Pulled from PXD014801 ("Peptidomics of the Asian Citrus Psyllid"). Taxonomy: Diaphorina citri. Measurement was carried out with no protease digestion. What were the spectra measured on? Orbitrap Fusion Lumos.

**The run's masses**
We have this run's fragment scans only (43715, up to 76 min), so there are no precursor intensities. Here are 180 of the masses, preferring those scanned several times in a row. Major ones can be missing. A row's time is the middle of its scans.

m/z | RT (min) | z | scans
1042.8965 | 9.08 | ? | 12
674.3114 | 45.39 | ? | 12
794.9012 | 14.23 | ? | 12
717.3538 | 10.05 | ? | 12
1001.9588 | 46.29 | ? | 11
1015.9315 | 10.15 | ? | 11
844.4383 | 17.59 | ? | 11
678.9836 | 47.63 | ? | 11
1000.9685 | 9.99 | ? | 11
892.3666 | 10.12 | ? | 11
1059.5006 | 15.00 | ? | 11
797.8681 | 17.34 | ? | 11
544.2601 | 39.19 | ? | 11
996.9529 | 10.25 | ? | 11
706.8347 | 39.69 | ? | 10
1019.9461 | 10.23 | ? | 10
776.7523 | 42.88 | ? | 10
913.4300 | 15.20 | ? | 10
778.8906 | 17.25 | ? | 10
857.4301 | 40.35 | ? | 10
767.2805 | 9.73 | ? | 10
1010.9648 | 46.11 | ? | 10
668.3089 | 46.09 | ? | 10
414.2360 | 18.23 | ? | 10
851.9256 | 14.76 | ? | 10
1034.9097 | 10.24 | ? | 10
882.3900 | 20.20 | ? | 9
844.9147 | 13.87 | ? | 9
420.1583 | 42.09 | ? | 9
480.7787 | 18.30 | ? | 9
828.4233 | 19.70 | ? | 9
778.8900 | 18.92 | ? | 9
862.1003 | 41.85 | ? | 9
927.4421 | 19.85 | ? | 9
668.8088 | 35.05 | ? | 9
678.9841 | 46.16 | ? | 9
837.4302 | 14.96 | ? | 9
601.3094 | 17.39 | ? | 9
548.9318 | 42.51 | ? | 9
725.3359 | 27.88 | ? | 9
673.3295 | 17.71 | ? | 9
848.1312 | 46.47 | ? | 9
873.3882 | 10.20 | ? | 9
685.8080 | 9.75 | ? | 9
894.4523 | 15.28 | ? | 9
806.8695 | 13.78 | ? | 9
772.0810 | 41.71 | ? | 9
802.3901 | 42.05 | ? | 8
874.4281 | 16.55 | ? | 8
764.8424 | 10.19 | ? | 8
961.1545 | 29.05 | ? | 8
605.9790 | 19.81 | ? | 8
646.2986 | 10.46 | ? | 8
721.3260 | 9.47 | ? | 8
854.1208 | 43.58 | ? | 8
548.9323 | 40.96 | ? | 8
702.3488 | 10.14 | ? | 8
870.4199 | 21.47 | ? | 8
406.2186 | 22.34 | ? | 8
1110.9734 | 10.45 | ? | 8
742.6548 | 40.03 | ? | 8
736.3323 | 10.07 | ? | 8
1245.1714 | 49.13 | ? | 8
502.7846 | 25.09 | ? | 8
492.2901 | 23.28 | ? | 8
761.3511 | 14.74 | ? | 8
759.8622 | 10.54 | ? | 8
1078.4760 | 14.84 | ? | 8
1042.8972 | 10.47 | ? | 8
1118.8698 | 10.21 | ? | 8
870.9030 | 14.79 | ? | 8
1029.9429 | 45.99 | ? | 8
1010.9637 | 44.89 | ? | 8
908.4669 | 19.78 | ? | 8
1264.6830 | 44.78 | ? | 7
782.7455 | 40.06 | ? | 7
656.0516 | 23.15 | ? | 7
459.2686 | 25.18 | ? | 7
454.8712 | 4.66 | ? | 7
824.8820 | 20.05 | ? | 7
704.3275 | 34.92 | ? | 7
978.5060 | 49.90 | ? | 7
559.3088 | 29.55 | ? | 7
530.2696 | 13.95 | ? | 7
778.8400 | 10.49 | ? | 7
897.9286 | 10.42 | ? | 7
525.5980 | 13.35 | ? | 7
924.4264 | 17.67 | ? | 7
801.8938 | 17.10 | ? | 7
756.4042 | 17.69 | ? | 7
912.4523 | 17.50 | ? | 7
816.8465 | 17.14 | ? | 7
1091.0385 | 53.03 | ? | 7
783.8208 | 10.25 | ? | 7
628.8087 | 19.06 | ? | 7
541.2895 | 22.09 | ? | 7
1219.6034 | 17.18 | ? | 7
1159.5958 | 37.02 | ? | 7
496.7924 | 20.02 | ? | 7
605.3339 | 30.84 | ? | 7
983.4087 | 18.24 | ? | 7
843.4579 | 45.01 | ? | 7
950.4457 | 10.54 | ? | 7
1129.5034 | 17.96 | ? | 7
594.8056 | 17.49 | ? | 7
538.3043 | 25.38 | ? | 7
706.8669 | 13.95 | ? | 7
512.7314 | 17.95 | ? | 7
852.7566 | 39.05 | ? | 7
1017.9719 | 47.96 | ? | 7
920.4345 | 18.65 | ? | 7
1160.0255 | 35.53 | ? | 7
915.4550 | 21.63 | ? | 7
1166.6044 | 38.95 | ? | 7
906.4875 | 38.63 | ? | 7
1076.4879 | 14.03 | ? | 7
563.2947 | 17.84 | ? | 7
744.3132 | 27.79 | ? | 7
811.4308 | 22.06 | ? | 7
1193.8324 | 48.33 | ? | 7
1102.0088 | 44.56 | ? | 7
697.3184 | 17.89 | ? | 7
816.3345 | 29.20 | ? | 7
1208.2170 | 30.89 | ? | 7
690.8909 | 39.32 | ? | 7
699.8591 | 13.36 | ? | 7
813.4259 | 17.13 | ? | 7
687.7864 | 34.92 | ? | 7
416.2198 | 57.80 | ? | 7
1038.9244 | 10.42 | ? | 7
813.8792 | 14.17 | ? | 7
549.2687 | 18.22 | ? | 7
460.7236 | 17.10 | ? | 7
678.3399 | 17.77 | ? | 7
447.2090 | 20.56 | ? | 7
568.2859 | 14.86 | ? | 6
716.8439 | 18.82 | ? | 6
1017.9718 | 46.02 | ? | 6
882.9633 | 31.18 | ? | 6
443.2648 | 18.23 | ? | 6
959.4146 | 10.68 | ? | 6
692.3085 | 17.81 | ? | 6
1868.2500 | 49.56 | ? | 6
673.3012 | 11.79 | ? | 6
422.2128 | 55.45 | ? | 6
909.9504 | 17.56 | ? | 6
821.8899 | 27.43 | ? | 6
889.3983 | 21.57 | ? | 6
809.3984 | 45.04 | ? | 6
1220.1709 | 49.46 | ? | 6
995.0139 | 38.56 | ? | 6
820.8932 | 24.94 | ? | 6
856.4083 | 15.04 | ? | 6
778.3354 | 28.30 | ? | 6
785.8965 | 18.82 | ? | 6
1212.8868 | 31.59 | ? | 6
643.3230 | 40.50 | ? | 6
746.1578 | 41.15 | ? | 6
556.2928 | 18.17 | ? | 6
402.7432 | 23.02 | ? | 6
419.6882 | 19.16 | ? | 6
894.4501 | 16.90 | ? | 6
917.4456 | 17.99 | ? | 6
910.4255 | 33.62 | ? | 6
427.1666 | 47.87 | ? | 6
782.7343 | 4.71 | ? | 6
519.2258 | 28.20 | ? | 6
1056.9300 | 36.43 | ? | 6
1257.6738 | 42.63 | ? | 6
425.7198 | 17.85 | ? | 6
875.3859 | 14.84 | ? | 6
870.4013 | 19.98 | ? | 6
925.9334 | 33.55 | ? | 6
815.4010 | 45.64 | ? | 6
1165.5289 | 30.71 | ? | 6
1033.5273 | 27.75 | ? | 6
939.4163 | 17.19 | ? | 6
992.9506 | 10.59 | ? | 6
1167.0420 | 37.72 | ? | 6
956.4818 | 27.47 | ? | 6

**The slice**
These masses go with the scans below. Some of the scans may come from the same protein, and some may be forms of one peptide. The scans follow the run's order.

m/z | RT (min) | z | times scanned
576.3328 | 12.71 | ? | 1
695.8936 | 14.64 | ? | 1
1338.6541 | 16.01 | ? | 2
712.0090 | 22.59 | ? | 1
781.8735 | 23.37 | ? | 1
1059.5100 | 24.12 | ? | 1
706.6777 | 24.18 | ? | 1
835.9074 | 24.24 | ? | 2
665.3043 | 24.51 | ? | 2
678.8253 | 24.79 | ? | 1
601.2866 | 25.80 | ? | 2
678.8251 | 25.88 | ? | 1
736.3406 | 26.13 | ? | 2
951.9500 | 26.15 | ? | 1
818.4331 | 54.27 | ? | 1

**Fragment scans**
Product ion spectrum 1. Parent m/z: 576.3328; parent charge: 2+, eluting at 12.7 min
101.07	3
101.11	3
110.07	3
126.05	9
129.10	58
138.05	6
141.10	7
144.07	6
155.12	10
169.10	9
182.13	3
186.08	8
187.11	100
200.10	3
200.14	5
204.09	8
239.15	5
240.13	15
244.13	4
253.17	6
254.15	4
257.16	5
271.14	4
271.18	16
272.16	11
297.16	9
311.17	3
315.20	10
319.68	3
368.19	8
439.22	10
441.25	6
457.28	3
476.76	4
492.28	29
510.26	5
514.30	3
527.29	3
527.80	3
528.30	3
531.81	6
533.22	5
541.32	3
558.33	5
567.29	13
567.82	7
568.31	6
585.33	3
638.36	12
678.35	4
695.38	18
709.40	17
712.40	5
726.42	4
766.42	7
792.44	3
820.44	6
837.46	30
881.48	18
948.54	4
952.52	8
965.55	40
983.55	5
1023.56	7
ID: KAAPAQAAQKPA
Est. probability: 0.99
From: Late histone H1-like (LOC103516822, A0A3Q0J918)
Annotated peaks: y2+ at 187.11 | b10+ at 965.55 | b9+ at 837.46 | y9+ at 881.48 | b8+ at 709.40 | b3+ at 271.18 | int. AAP at 240.13 | b7+ at 638.36 | y3+ at 315.20 | int. PAQ at 297.16 | y2-H2O+ at 169.10 | y10+ at 952.52 | int. APAQ at 368.19 | parent-NH3++ at 567.82 | y11+ at 1023.56 | b3-H2O+ at 253.17 | b9-NH3+ at 820.44 | b11++ at 531.81 | y6-NH3+ at 568.31 | y9++ at 441.25 | b2+ at 200.14 | int. QK at 257.16 | y10++ at 476.76 | b3-NH3+ at 254.15 | int. AQA at 271.14 | imm(Q) at 101.07 | y6+ at 585.33 | int. AQ at 200.10 | b7-NH3++ at 311.17 | a1+ at 101.11 | b7++ at 319.68 | b2-H2O+ at 182.13 | y5+ at 514.30

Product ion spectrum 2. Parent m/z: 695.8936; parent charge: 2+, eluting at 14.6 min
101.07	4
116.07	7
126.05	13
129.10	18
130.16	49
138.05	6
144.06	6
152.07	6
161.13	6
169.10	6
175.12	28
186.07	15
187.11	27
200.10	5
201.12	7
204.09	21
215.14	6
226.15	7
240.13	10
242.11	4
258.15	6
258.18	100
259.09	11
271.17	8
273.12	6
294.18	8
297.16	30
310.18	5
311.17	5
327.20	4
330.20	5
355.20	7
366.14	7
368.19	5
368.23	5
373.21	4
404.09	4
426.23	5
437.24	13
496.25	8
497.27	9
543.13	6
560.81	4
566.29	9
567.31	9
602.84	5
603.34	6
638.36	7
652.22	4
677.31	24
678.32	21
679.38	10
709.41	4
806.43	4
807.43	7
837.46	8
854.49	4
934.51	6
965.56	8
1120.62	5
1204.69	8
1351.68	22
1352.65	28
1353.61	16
Compared with scan 1, the neutral mass is about 239.12 Da heavier. The peaks in common include that scan's b3+, b7+, b8+, b9+, b10+ and y2+. Shifted by that mass, divided by the ion's charge: that scan's y9+ to 1120.62 (y12+ here), y9++ to 560.81 (y12++ here).
ID: KAAPAQAAQKPAAPA
Est. probability: 0.98
From: Late histone H1-like (LOC103516822, A0A3Q0J918)
Annotated peaks: y2+ at 187.11 | y3-H2O+ at 240.13 | b3+ at 271.17 | b13+ at 1204.69 | b10+ at 965.56 | b9+ at 837.46 | b7+ at 638.36 | y9-NH3+ at 807.43 | y3+ at 258.15 | b13++ M+1 at 603.34 | y2-H2O+ at 169.10 | y12+ at 1120.62 | y5+ at 426.23 | b13++ at 602.84 | b4+ at 368.23 | b7-NH3++ at 311.17 | y12++ at 560.81 | imm(Q) at 101.07 | b8+ at 709.41

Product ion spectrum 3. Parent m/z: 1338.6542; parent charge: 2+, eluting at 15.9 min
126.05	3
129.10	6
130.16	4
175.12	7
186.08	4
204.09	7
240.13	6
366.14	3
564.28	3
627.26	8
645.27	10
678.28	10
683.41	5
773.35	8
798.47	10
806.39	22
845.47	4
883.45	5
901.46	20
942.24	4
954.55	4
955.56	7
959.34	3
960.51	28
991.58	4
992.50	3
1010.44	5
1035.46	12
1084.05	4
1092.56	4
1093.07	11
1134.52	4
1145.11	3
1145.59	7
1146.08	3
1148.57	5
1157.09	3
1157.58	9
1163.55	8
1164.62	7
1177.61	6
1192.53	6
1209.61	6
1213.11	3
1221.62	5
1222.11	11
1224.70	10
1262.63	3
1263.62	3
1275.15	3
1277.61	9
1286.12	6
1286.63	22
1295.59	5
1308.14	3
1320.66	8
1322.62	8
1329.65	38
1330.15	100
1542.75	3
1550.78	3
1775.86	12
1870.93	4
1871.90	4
ID: EEEKEKKPEWTKVGGDKGKEEES
Est. probability: 0.99
From: Troponin I (LOC103522353, Q0PXW0)
Annotated peaks: parent-NH3++ at 1330.15 | parent-H2O++ at 1329.65 | y7+ at 806.39 | b7+ at 901.46 | y10+ at 1035.46 | y16+ at 1775.86 | b21++ M+1 at 1222.11 | b19++ M+1 at 1093.07 | b5+ at 645.27 | y6+ at 678.28 | b22-NH3++ at 1277.61 | b5-H2O+ at 627.26 | b22++ at 1286.12 | y21++ at 1209.61 | b7-H2O+ at 883.45 | b20-NH3++ at 1148.57 | b21++ at 1221.62 | b19++ at 1092.56 | y11+ at 1134.52 | b19-NH3++ at 1084.05 | b16+ at 1870.93 | y12+ M+1 at 1263.62 | y20++ at 1145.11 | b20++ at 1157.09 | b12+ at 1542.75 | y12+ at 1262.63 | b21-NH3++ at 1213.11

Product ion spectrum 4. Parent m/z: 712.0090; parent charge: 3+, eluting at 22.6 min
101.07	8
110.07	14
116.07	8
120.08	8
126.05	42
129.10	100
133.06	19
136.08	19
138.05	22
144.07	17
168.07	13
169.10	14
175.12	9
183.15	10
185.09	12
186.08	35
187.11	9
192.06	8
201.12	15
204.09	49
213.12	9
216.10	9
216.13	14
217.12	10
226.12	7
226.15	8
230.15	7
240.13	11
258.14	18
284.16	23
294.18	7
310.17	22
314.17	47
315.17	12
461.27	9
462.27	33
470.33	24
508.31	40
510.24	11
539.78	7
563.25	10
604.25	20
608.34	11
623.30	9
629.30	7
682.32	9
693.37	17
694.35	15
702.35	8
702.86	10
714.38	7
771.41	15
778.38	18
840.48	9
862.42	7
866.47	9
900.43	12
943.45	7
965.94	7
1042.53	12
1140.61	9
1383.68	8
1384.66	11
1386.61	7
ID: SKTM[Oxidation]KADPSGSQEYFKTVN
Est. probability: 0.90
From: thioredoxin-dependent peroxiredoxin (LOC103507521, A0A1S4E9G9)
Annotated peaks: y1+ at 133.06 | imm(Y) at 136.08 | b7+ at 778.38 | y6+ at 771.41 | b2+ at 216.13 | y3-H2O+ at 315.17 | y7+ at 900.43 | b10++ at 510.24 | y5+ at 608.34 | y4+ at 461.27 | b13++ at 682.32 | imm(Q) at 101.07 | imm(F) at 120.08 | b7-CH4SO+ at 714.38 | b17-NH3++ at 943.45

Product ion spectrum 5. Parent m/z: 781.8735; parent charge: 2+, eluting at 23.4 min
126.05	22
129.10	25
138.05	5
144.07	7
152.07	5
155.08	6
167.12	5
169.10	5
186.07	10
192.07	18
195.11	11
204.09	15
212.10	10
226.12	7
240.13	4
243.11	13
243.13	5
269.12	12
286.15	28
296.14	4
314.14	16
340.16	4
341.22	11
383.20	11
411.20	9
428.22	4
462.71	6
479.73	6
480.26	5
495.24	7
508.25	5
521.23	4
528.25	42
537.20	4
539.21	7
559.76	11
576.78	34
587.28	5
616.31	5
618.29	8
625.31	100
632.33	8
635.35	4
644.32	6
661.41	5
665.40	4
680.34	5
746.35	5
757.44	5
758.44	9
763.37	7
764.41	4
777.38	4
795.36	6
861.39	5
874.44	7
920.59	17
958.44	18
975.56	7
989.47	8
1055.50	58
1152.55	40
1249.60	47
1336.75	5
ID: GAGGAPPPPGGDAGKDEL
Est. probability: 0.90
From: LOW QUALITY PROTEIN: endoplasmic reticulum chaperone BiP-like (LOC103513817, A0A1S3D8X3)
Annotated peaks: y13++ at 625.31 | y11+ at 1055.50 | y13+ at 1249.60 | y11++ at 528.25 | y12+ at 1152.55 | y12++ at 576.78 | a5+ at 286.15 | y10+ at 958.44 | b5+ at 314.14 | b4+ at 243.11 | int. PP at 195.11 | a6+ at 383.20 | int. PGG at 212.10 | b6+ at 411.20 | y6+ at 632.33 | int. GAP at 226.12 | y10++ at 479.73 | int. PG at 155.08 | a7+ at 480.26 | int. AP at 169.10 | y2-H2O+ at 243.13 | b7+ at 508.25 | y9+ at 861.39 | int. PP-CO at 167.12 | b5-H2O+ at 296.14

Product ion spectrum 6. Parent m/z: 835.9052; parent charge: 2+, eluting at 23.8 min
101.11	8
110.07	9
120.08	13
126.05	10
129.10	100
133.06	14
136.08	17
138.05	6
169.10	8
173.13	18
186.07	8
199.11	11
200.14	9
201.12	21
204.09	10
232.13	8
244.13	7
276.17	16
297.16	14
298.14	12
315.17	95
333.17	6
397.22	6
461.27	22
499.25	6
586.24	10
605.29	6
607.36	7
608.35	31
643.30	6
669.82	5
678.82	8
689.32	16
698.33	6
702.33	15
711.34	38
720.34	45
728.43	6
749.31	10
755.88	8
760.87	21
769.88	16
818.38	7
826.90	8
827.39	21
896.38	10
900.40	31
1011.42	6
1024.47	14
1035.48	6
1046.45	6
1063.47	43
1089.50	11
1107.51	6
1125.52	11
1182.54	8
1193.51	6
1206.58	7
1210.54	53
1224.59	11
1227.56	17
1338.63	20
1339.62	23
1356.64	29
Relative to scan 4, this peptide measures about 463.21 Da lighter. Shared peaks include that scan's y1+ and y4+. Moved by the same mass: that scan's b7+ to 315.17 (b3+ here).
ID: KADPSGSQEYFKTVN
Est. probability: 0.99
From: thioredoxin-dependent peroxiredoxin (LOC103507521, A0A1S4E9G9)
Annotated peaks: b3+ at 315.17 | b11+ at 1210.54 | b13++ at 720.34 | b10+ at 1063.47 | b13-H2O++ at 711.34 | b9+ at 900.40 | y12+ at 1356.64 | y12-NH3+ at 1339.62 | y4+ at 461.27 | int. TV at 201.12 | b14-H2O++ at 760.87 | parent-NH3++ at 827.39 | b12+ at 1338.63 | int. TV-CO at 173.13 | imm(Y) at 136.08 | int. FK at 276.17 | b14++ at 769.88 | y1+ at 133.06 | b3-H2O+ at 297.16 | imm(F) at 120.08 | b3-NH3+ at 298.14 | int. PSGSQE at 586.24 | b2+ at 200.14 | y2+ at 232.13 | a11+ at 1182.54 | y12++ at 678.82 | parent-H2O++ at 826.90 | a1+ at 101.11 | b11-NH3+ at 1193.51 | b7+ at 643.30 | a10+ at 1035.48 | y3+ at 333.17 | b5+ at 499.25 | b12++ at 669.82

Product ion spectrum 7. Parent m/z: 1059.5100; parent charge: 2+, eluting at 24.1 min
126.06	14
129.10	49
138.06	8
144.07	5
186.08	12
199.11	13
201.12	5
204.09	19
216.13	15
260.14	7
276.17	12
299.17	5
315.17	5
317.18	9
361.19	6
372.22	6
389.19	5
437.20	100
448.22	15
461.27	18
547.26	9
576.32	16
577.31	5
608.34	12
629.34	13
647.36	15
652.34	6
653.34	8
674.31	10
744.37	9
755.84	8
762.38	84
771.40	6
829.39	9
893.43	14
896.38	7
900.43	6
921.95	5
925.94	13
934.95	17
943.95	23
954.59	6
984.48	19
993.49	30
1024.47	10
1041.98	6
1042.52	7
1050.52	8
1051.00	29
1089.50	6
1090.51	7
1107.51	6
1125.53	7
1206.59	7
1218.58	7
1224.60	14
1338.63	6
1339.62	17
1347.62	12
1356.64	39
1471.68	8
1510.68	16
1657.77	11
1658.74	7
Relative to scan 4, the neutral mass is about 16.00 Da lighter. The peaks in common include scan 4's b2+, y4+, y5+ and y6+. Moved by the same mass, divided by the ion's charge: scan 4's b7+ to 762.38, b13++ to 674.31.
ID: SKTMKADPSGSQEYFKTVN
Est. probability: 0.99
From: thioredoxin-dependent peroxiredoxin (LOC103507521, A0A1S4E9G9)
Annotated peaks: b7+ at 762.38 | y12+ at 1356.64 | b18++ at 993.49 | parent-NH3++ at 1051.00 | b17++ at 943.95 | b18-H2O++ at 984.48 | y4+ at 461.27 | y12-NH3+ at 1339.62 | b17-H2O++ at 934.95 | b5+ at 576.32 | b14+ at 1510.68 | b6+ at 647.36 | b2+ at 216.13 | b4+ at 448.22 | b16++ at 893.43 | b2-NH3+ at 199.11 | b6-H2O+ at 629.34 | b13+ at 1347.62 | int. FK at 276.17 | y5+ at 608.34 | b15+ at 1657.77 | b13++ at 674.31 | b7-H2O+ at 744.37 | b3+ at 317.18 | b15++ at 829.39 | parent-H2O++ at 1050.52 | y13+ at 1471.68 | b14++ at 755.84 | int. MK at 260.14 | b12+ at 1218.58 | y12-H2O+ at 1338.63 | int. KTM at 361.19 | y6+ at 771.40 | int. TV at 201.12 | y3-H2O+ at 315.17 | b3-H2O+ at 299.17

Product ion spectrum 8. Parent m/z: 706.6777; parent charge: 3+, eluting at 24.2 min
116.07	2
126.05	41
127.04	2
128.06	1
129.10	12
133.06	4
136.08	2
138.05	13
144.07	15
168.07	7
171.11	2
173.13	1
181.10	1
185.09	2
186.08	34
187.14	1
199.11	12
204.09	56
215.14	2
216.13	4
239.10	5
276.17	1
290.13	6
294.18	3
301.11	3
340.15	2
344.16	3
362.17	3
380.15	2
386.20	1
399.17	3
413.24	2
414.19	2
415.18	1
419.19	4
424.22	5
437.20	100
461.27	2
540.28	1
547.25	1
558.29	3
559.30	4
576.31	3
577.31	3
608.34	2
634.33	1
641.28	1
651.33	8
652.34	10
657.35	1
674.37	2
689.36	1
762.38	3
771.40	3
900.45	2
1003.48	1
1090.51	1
Same neutral mass as scan 7, at another charge and at about the same time. The peaks in common include that scan's b2+, b7+, y4+, y5+ and y6+.
ID: SKTMKADPSGSQEYFKTVN
Est. probability: 0.90
From: thioredoxin-dependent peroxiredoxin (LOC103507521, A0A1S4E9G9)
Annotated peaks: b2-NH3+ at 199.11 | b2+ at 216.13 | y1+ at 133.06 | b5-NH3+ at 559.30 | b7+ at 762.38 | y6+ at 771.40 | y5+ at 608.34 | y4+ at 461.27 | imm(Y) at 136.08 | y7+ at 900.45 | b10+ at 1003.48 | y6++ at 386.20 | b11+ at 1090.51

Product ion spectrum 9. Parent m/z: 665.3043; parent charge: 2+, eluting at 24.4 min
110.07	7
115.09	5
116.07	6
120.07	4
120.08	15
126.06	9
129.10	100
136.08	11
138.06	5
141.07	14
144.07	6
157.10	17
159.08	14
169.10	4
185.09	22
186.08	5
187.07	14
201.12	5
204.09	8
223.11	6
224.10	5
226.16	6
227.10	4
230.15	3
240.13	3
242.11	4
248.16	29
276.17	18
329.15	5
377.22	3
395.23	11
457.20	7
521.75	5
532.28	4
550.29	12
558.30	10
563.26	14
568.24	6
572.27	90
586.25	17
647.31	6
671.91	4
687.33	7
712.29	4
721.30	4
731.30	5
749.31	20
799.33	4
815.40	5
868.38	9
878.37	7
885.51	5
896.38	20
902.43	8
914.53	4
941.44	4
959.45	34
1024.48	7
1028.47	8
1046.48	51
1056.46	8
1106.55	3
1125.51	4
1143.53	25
ID: ADPSGSQEYFKT
Est. probability: 0.99
From: thioredoxin-dependent peroxiredoxin (LOC103507521, A0A1S4E9G9)
Annotated peaks: y10++ at 572.27 | y9+ at 1046.48 | y8+ at 959.45 | y2+ at 248.16 | y10+ at 1143.53 | int. PS at 185.09 | int. FK at 276.17 | int. PSGSQE at 586.25 | int. PS-CO at 157.10 | imm(F) at 120.08 | b2+ at 187.07 | a2+ at 159.08 | y10-H2O++ at 563.26 | imm(Y) at 136.08 | y3+ at 395.23 | y4+ at 558.30 | y9-H2O+ at 1028.47 | y7+ at 902.43 | y5+ at 687.33 | int. PSGSQ at 457.20 | int. QEYF at 568.24 | int. PSG-H2O at 224.10 | int. PSGS at 329.15 | y6+ at 815.40 | int. PSG at 242.11 | y8-H2O+ at 941.44 | y1+ at 120.07 | y2-H2O+ at 230.15 | y3-H2O+ at 377.22

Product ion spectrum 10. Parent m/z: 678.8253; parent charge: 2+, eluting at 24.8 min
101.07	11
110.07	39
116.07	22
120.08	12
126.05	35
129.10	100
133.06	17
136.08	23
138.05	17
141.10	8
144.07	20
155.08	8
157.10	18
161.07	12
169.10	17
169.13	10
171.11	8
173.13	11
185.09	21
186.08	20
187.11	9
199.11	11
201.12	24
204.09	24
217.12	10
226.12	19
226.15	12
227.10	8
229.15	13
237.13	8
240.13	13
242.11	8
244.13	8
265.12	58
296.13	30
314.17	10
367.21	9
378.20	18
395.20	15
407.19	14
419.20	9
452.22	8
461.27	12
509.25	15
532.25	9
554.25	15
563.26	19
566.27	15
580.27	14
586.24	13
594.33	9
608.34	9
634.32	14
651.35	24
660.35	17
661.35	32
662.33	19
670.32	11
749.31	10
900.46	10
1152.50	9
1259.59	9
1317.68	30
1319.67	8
Compared with scan 6, the neutral mass is about 314.16 Da lighter. Recurring here: scan 6's y1+ and y4+. Moved by the same mass, divided by the ion's charge: that scan's b5+ to 185.09 (b2+ here), b9+ to 586.24 (b6+ here), b10+ to 749.31 (b7+ here), b13++ to 563.26 (b10++ here).
ID: PSGSQEYFKTVN
Est. probability: 0.99
From: thioredoxin-dependent peroxiredoxin (LOC103507521, A0A1S4E9G9)
Annotated peaks: imm(Y) at 136.08 | b2+ at 185.09 | b10++ at 563.26 | a2+ at 157.10 | y1+ at 133.06 | b10-H2O++ at 554.25 | b6+ at 586.24 | imm(F) at 120.08 | y4+ at 461.27 | imm(Q) at 101.07 | y7+ at 900.46 | b7+ at 749.31 | y11+ at 1259.59 | y5+ at 608.34 | b3+ at 242.11

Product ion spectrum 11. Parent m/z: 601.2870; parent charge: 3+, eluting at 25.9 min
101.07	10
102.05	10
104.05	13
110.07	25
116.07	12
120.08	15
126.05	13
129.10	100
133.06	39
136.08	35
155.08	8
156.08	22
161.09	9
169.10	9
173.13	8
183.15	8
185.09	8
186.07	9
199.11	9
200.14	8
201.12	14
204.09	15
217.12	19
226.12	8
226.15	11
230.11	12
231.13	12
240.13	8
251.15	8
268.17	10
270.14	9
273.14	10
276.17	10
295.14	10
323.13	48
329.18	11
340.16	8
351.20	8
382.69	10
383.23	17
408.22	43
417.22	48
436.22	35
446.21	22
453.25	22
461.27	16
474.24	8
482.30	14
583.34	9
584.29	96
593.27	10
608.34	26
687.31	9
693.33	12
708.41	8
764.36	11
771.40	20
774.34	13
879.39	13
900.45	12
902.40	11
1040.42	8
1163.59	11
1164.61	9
Relative to scan 6, the neutral mass is about 131.04 Da heavier. Recurring here: that scan's y1+ and y4+. Moved by the same mass: that scan's b3+ to 446.21 (b4+ here), b7+ to 774.34 (b8+ here).
ID: MKADPSGSQEYFKTVN
Est. probability: 0.99
From: thioredoxin-dependent peroxiredoxin (LOC103507521, A0A1S4E9G9)
Annotated peaks: y1+ at 133.06 | imm(Y) at 136.08 | y5+ at 608.34 | b4+ at 446.21 | y6+ at 771.40 | y4+ at 461.27 | imm(F) at 120.08 | imm(M) at 104.05 | b8+ at 774.34 | y7+ at 900.45 | b9+ at 902.40 | imm(Q) at 101.07 | imm(E) at 102.05 | b7+ at 687.31

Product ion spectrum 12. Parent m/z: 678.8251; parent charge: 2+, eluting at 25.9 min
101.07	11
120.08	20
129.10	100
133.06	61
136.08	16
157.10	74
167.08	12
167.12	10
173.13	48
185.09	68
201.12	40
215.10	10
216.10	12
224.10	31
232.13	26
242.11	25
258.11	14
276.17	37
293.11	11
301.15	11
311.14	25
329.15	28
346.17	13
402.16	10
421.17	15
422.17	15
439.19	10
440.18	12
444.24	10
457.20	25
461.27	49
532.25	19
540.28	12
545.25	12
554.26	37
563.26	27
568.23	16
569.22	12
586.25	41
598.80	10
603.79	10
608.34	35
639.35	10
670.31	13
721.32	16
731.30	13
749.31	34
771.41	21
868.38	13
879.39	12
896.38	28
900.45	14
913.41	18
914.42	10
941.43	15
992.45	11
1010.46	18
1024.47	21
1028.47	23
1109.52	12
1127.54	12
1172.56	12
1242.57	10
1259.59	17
The same precursor as scan 10. The peaks in common include scan 10's b6+, b7+, b10++, y1+, y4+, y5+, y7+ and y11+.
ID: PSGSQEYFKTVN
Est. probability: 0.99
From: thioredoxin-dependent peroxiredoxin (LOC103507521, A0A1S4E9G9)
Annotated peaks: a2+ at 157.10 | b2+ at 185.09 | y1+ at 133.06 | y4+ at 461.27 | int. TV-CO at 173.13 | b6+ at 586.25 | int. TV at 201.12 | b10-H2O++ at 554.26 | int. FK at 276.17 | y5+ at 608.34 | b7+ at 749.31 | b3-H2O+ at 224.10 | b8+ at 896.38 | b4+ at 329.15 | b10++ at 563.26 | y2+ at 232.13 | b3+ at 242.11 | b4-H2O+ at 311.14 | b5+ at 457.20 | y6+ at 771.41 | b9+ at 1024.47 | imm(F) at 120.08 | y11+ at 1259.59 | imm(Y) at 136.08 | b6-H2O+ at 568.23 | a7+ at 721.32 | int. QEY at 421.17 | y7+ at 900.45 | int. QE at 258.11 | a8+ at 868.38 | parent-NH3++ at 670.31 | b7-H2O+ at 731.30 | b2-H2O+ at 167.08 | int. YFKT at 540.28 | int. SQ at 216.10 | b5-NH3+ at 440.18 | y10+ at 1172.56 | b6-NH3+ at 569.22 | a4+ at 301.15 | imm(Q) at 101.07 | int. EY at 293.11 | y4-NH3+ at 444.24 | b11-H2O++ at 603.79 | b5-H2O+ at 439.19 | y2-NH3+ at 215.10 | int. GSQE at 402.16 | y11-NH3+ at 1242.57

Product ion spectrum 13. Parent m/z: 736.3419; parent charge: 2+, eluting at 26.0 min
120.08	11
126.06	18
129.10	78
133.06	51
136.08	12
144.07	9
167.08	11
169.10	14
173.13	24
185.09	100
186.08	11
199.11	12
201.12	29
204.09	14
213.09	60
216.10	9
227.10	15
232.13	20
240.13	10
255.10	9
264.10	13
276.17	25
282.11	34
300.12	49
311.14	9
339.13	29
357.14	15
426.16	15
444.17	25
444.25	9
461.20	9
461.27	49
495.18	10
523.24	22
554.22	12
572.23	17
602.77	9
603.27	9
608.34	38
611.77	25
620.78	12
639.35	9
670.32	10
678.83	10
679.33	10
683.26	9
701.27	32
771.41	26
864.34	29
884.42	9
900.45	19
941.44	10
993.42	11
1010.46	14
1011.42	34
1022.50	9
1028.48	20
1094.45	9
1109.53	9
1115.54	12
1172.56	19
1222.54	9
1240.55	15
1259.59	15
Compared with scan 10, the neutral mass is about 115.03 Da heavier. The peaks in common include that scan's y1+, y4+, y5+, y7+ and y11+. Shifted by that mass, divided by the ion's charge: scan 10's b2+ to 300.12 (b3+ here), b3+ to 357.14 (b4+ here), b6+ to 701.27 (b7+ here), b7+ to 864.34 (b8+ here), b10++ to 620.78 (b11++ here).
ID: DPSGSQEYFKTVN
Est. probability: 0.99
From: thioredoxin-dependent peroxiredoxin (LOC103507521, A0A1S4E9G9)
Annotated peaks: a2+ at 185.09 | b2+ at 213.09 | y1+ at 133.06 | b3+ at 300.12 | y4+ at 461.27 | y5+ at 608.34 | b3-H2O+ at 282.11 | b7+ at 701.27 | b8+ at 864.34 | b4-H2O+ at 339.13 | int. TV at 201.12 | y6+ at 771.41 | b5+ at 444.17 | int. FK at 276.17 | b11-H2O++ at 611.77 | int. TV-CO at 173.13 | y2+ at 232.13 | y7+ at 900.45 | y10+ at 1172.56 | b6+ at 572.23 | b4+ at 357.14 | y11+ at 1259.59 | b5-H2O+ at 426.16 | b11+ at 1240.55 | y9+ at 1115.54 | b11++ at 620.78 | imm(Y) at 136.08 | b6-H2O+ at 554.22 | imm(F) at 120.08 | b12++ at 670.32 | y12++ M+1 at 679.33 | y12++ at 678.83 | int. SQ at 216.10 | b11-H2O+ at 1222.54 | b7-H2O+ at 683.26 | y4-NH3+ at 444.25 | int. YF at 311.14

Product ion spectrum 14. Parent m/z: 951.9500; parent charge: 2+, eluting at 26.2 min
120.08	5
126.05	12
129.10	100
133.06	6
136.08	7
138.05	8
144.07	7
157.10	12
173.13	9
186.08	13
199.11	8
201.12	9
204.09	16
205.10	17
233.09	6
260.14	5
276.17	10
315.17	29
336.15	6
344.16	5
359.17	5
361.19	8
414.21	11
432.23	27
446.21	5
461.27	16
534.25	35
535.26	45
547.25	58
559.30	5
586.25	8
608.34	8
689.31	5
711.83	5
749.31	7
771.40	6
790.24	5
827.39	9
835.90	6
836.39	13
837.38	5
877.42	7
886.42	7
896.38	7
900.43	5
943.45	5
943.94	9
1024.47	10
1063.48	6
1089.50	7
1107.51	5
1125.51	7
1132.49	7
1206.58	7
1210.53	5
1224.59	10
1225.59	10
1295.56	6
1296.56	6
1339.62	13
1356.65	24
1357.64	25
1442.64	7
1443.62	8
Relative to scan 11, the neutral mass is about 101.05 Da heavier. Recurring here: scan 11's y1+, y4+, y5+, y6+ and y7+. Shifted by that mass: scan 11's b4+ to 547.25 (b5+ here).
ID: TMKADPSGSQEYFKTVN
Est. probability: 0.99
From: thioredoxin-dependent peroxiredoxin (LOC103507521, A0A1S4E9G9)
Annotated peaks: b5+ at 547.25 | y3-H2O+ at 315.17 | b4+ at 432.23 | y12+ M+1 at 1357.64 | y12+ at 1356.65 | a2+ at 205.10 | y4+ at 461.27 | y12-NH3+ at 1339.62 | b15++ at 836.39 | b4-H2O+ at 414.21 | b15-H2O++ at 827.39 | int. PSGSQE at 586.25 | y5+ at 608.34 | b3+ at 361.19 | b11+ at 1132.49 | b13+ at 1442.64 | imm(Y) at 136.08 | b16-NH3++ at 877.42 | y1+ at 133.06 | y6+ at 771.40 | b2+ at 233.09 | b12+ M+1 at 1296.56 | y15++ at 835.90 | b12+ at 1295.56 | int. MKAD at 446.21 | imm(F) at 120.08 | parent-NH3++ at 943.45 | y7+ at 900.43 | b3-NH3+ at 344.16

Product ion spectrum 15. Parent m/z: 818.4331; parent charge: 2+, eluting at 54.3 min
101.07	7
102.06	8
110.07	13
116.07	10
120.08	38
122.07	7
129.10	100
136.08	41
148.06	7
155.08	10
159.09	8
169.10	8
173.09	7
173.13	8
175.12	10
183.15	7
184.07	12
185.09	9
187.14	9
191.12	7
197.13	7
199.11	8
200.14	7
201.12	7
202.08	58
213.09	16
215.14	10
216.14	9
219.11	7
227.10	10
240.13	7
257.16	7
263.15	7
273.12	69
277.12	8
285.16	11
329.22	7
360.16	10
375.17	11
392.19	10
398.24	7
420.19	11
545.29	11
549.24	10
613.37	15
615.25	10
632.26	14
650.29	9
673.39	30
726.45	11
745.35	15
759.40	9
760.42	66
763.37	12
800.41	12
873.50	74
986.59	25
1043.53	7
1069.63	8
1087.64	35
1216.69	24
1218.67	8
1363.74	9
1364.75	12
ID: SNAFETIISKLGGGLE
Est. probability: 0.99
From: Cysteine proteinase CG12163 (LOC103509189, A0A1S4EBS6)
Annotated peaks: y9+ at 873.50 | b3+ at 273.12 | y8+ at 760.42 | b2+ at 202.08 | imm(F) at 120.08 | y11+ at 1087.64 | y7+ at 673.39 | y10+ at 986.59 | y12+ at 1216.69 | b7-H2O+ at 745.35 | b6-H2O+ at 632.26 | y13+ M+1 at 1364.75 | b7+ at 763.37 | b2-H2O+ at 184.07 | b4+ at 420.19 | y6+ at 545.29 | int. LGGG at 285.16 | int. TI at 215.14 | a4+ at 392.19 | b5+ at 549.24 | b6+ at 650.29 | y13+ at 1363.74 | int. SK at 216.14 | int. TI-CO at 187.14 | imm(E) at 102.06 | int. FE at 277.12 | y11-H2O+ at 1069.63 | int. IS-CO at 173.13 | int. AF at 219.11 | int. ISK at 329.22 | int. AF-CO at 191.12 | int. IS at 201.12 | y1+ at 148.06 | int. TI-H2O at 197.13

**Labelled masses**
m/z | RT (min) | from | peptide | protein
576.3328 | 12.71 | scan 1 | KAAPAQAAQKPA | Late histone H1-like (A0A3Q0J918)
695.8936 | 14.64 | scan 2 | KAAPAQAAQKPAAPA | Late histone H1-like (A0A3Q0J918)
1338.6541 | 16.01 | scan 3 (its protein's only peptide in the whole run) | EEEKEKKPEWTKVGGDKGKEEES | Troponin I (Q0PXW0) (rests on one peptide)
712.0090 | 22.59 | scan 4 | SKTM[Oxidation]KADPSGSQEYFKTVN | thioredoxin-dependent peroxiredoxin (A0A1S4E9G9)
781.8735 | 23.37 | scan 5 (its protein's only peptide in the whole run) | GAGGAPPPPGGDAGKDEL | LOW QUALITY PROTEIN: endoplasmic reticulum chaperone BiP-like (A0A1S3D8X3) (rests on one peptide)
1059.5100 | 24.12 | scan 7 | SKTMKADPSGSQEYFKTVN | thioredoxin-dependent peroxiredoxin (A0A1S4E9G9)
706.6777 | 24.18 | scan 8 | SKTMKADPSGSQEYFKTVN | thioredoxin-dependent peroxiredoxin (A0A1S4E9G9)
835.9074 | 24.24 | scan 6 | KADPSGSQEYFKTVN | thioredoxin-dependent peroxiredoxin (A0A1S4E9G9)
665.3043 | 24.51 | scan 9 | ADPSGSQEYFKT | thioredoxin-dependent peroxiredoxin (A0A1S4E9G9)
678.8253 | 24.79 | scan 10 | PSGSQEYFKTVN | thioredoxin-dependent peroxiredoxin (A0A1S4E9G9)
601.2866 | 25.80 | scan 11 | MKADPSGSQEYFKTVN | thioredoxin-dependent peroxiredoxin (A0A1S4E9G9)
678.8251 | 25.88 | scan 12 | PSGSQEYFKTVN | thioredoxin-dependent peroxiredoxin (A0A1S4E9G9)
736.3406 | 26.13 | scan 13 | DPSGSQEYFKTVN | thioredoxin-dependent peroxiredoxin (A0A1S4E9G9)
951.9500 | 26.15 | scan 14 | TMKADPSGSQEYFKTVN | thioredoxin-dependent peroxiredoxin (A0A1S4E9G9)
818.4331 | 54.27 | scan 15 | SNAFETIISKLGGGLE | Cysteine proteinase CG12163 (A0A1S4EBS6)

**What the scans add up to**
- Scans 1 and 2: 2 peptides of Late histone H1-like (LOC103516822, A0A3Q0J918). These scans cover residues 10-24 of its 120 residues.
- Scans 4, 6, 7, 8, 9, 10, 11, 12, 13 and 14: 7 peptides of thioredoxin-dependent peroxiredoxin (LOC103507521, A0A1S4E9G9). These scans cover residues 177-195 of its 195 residues.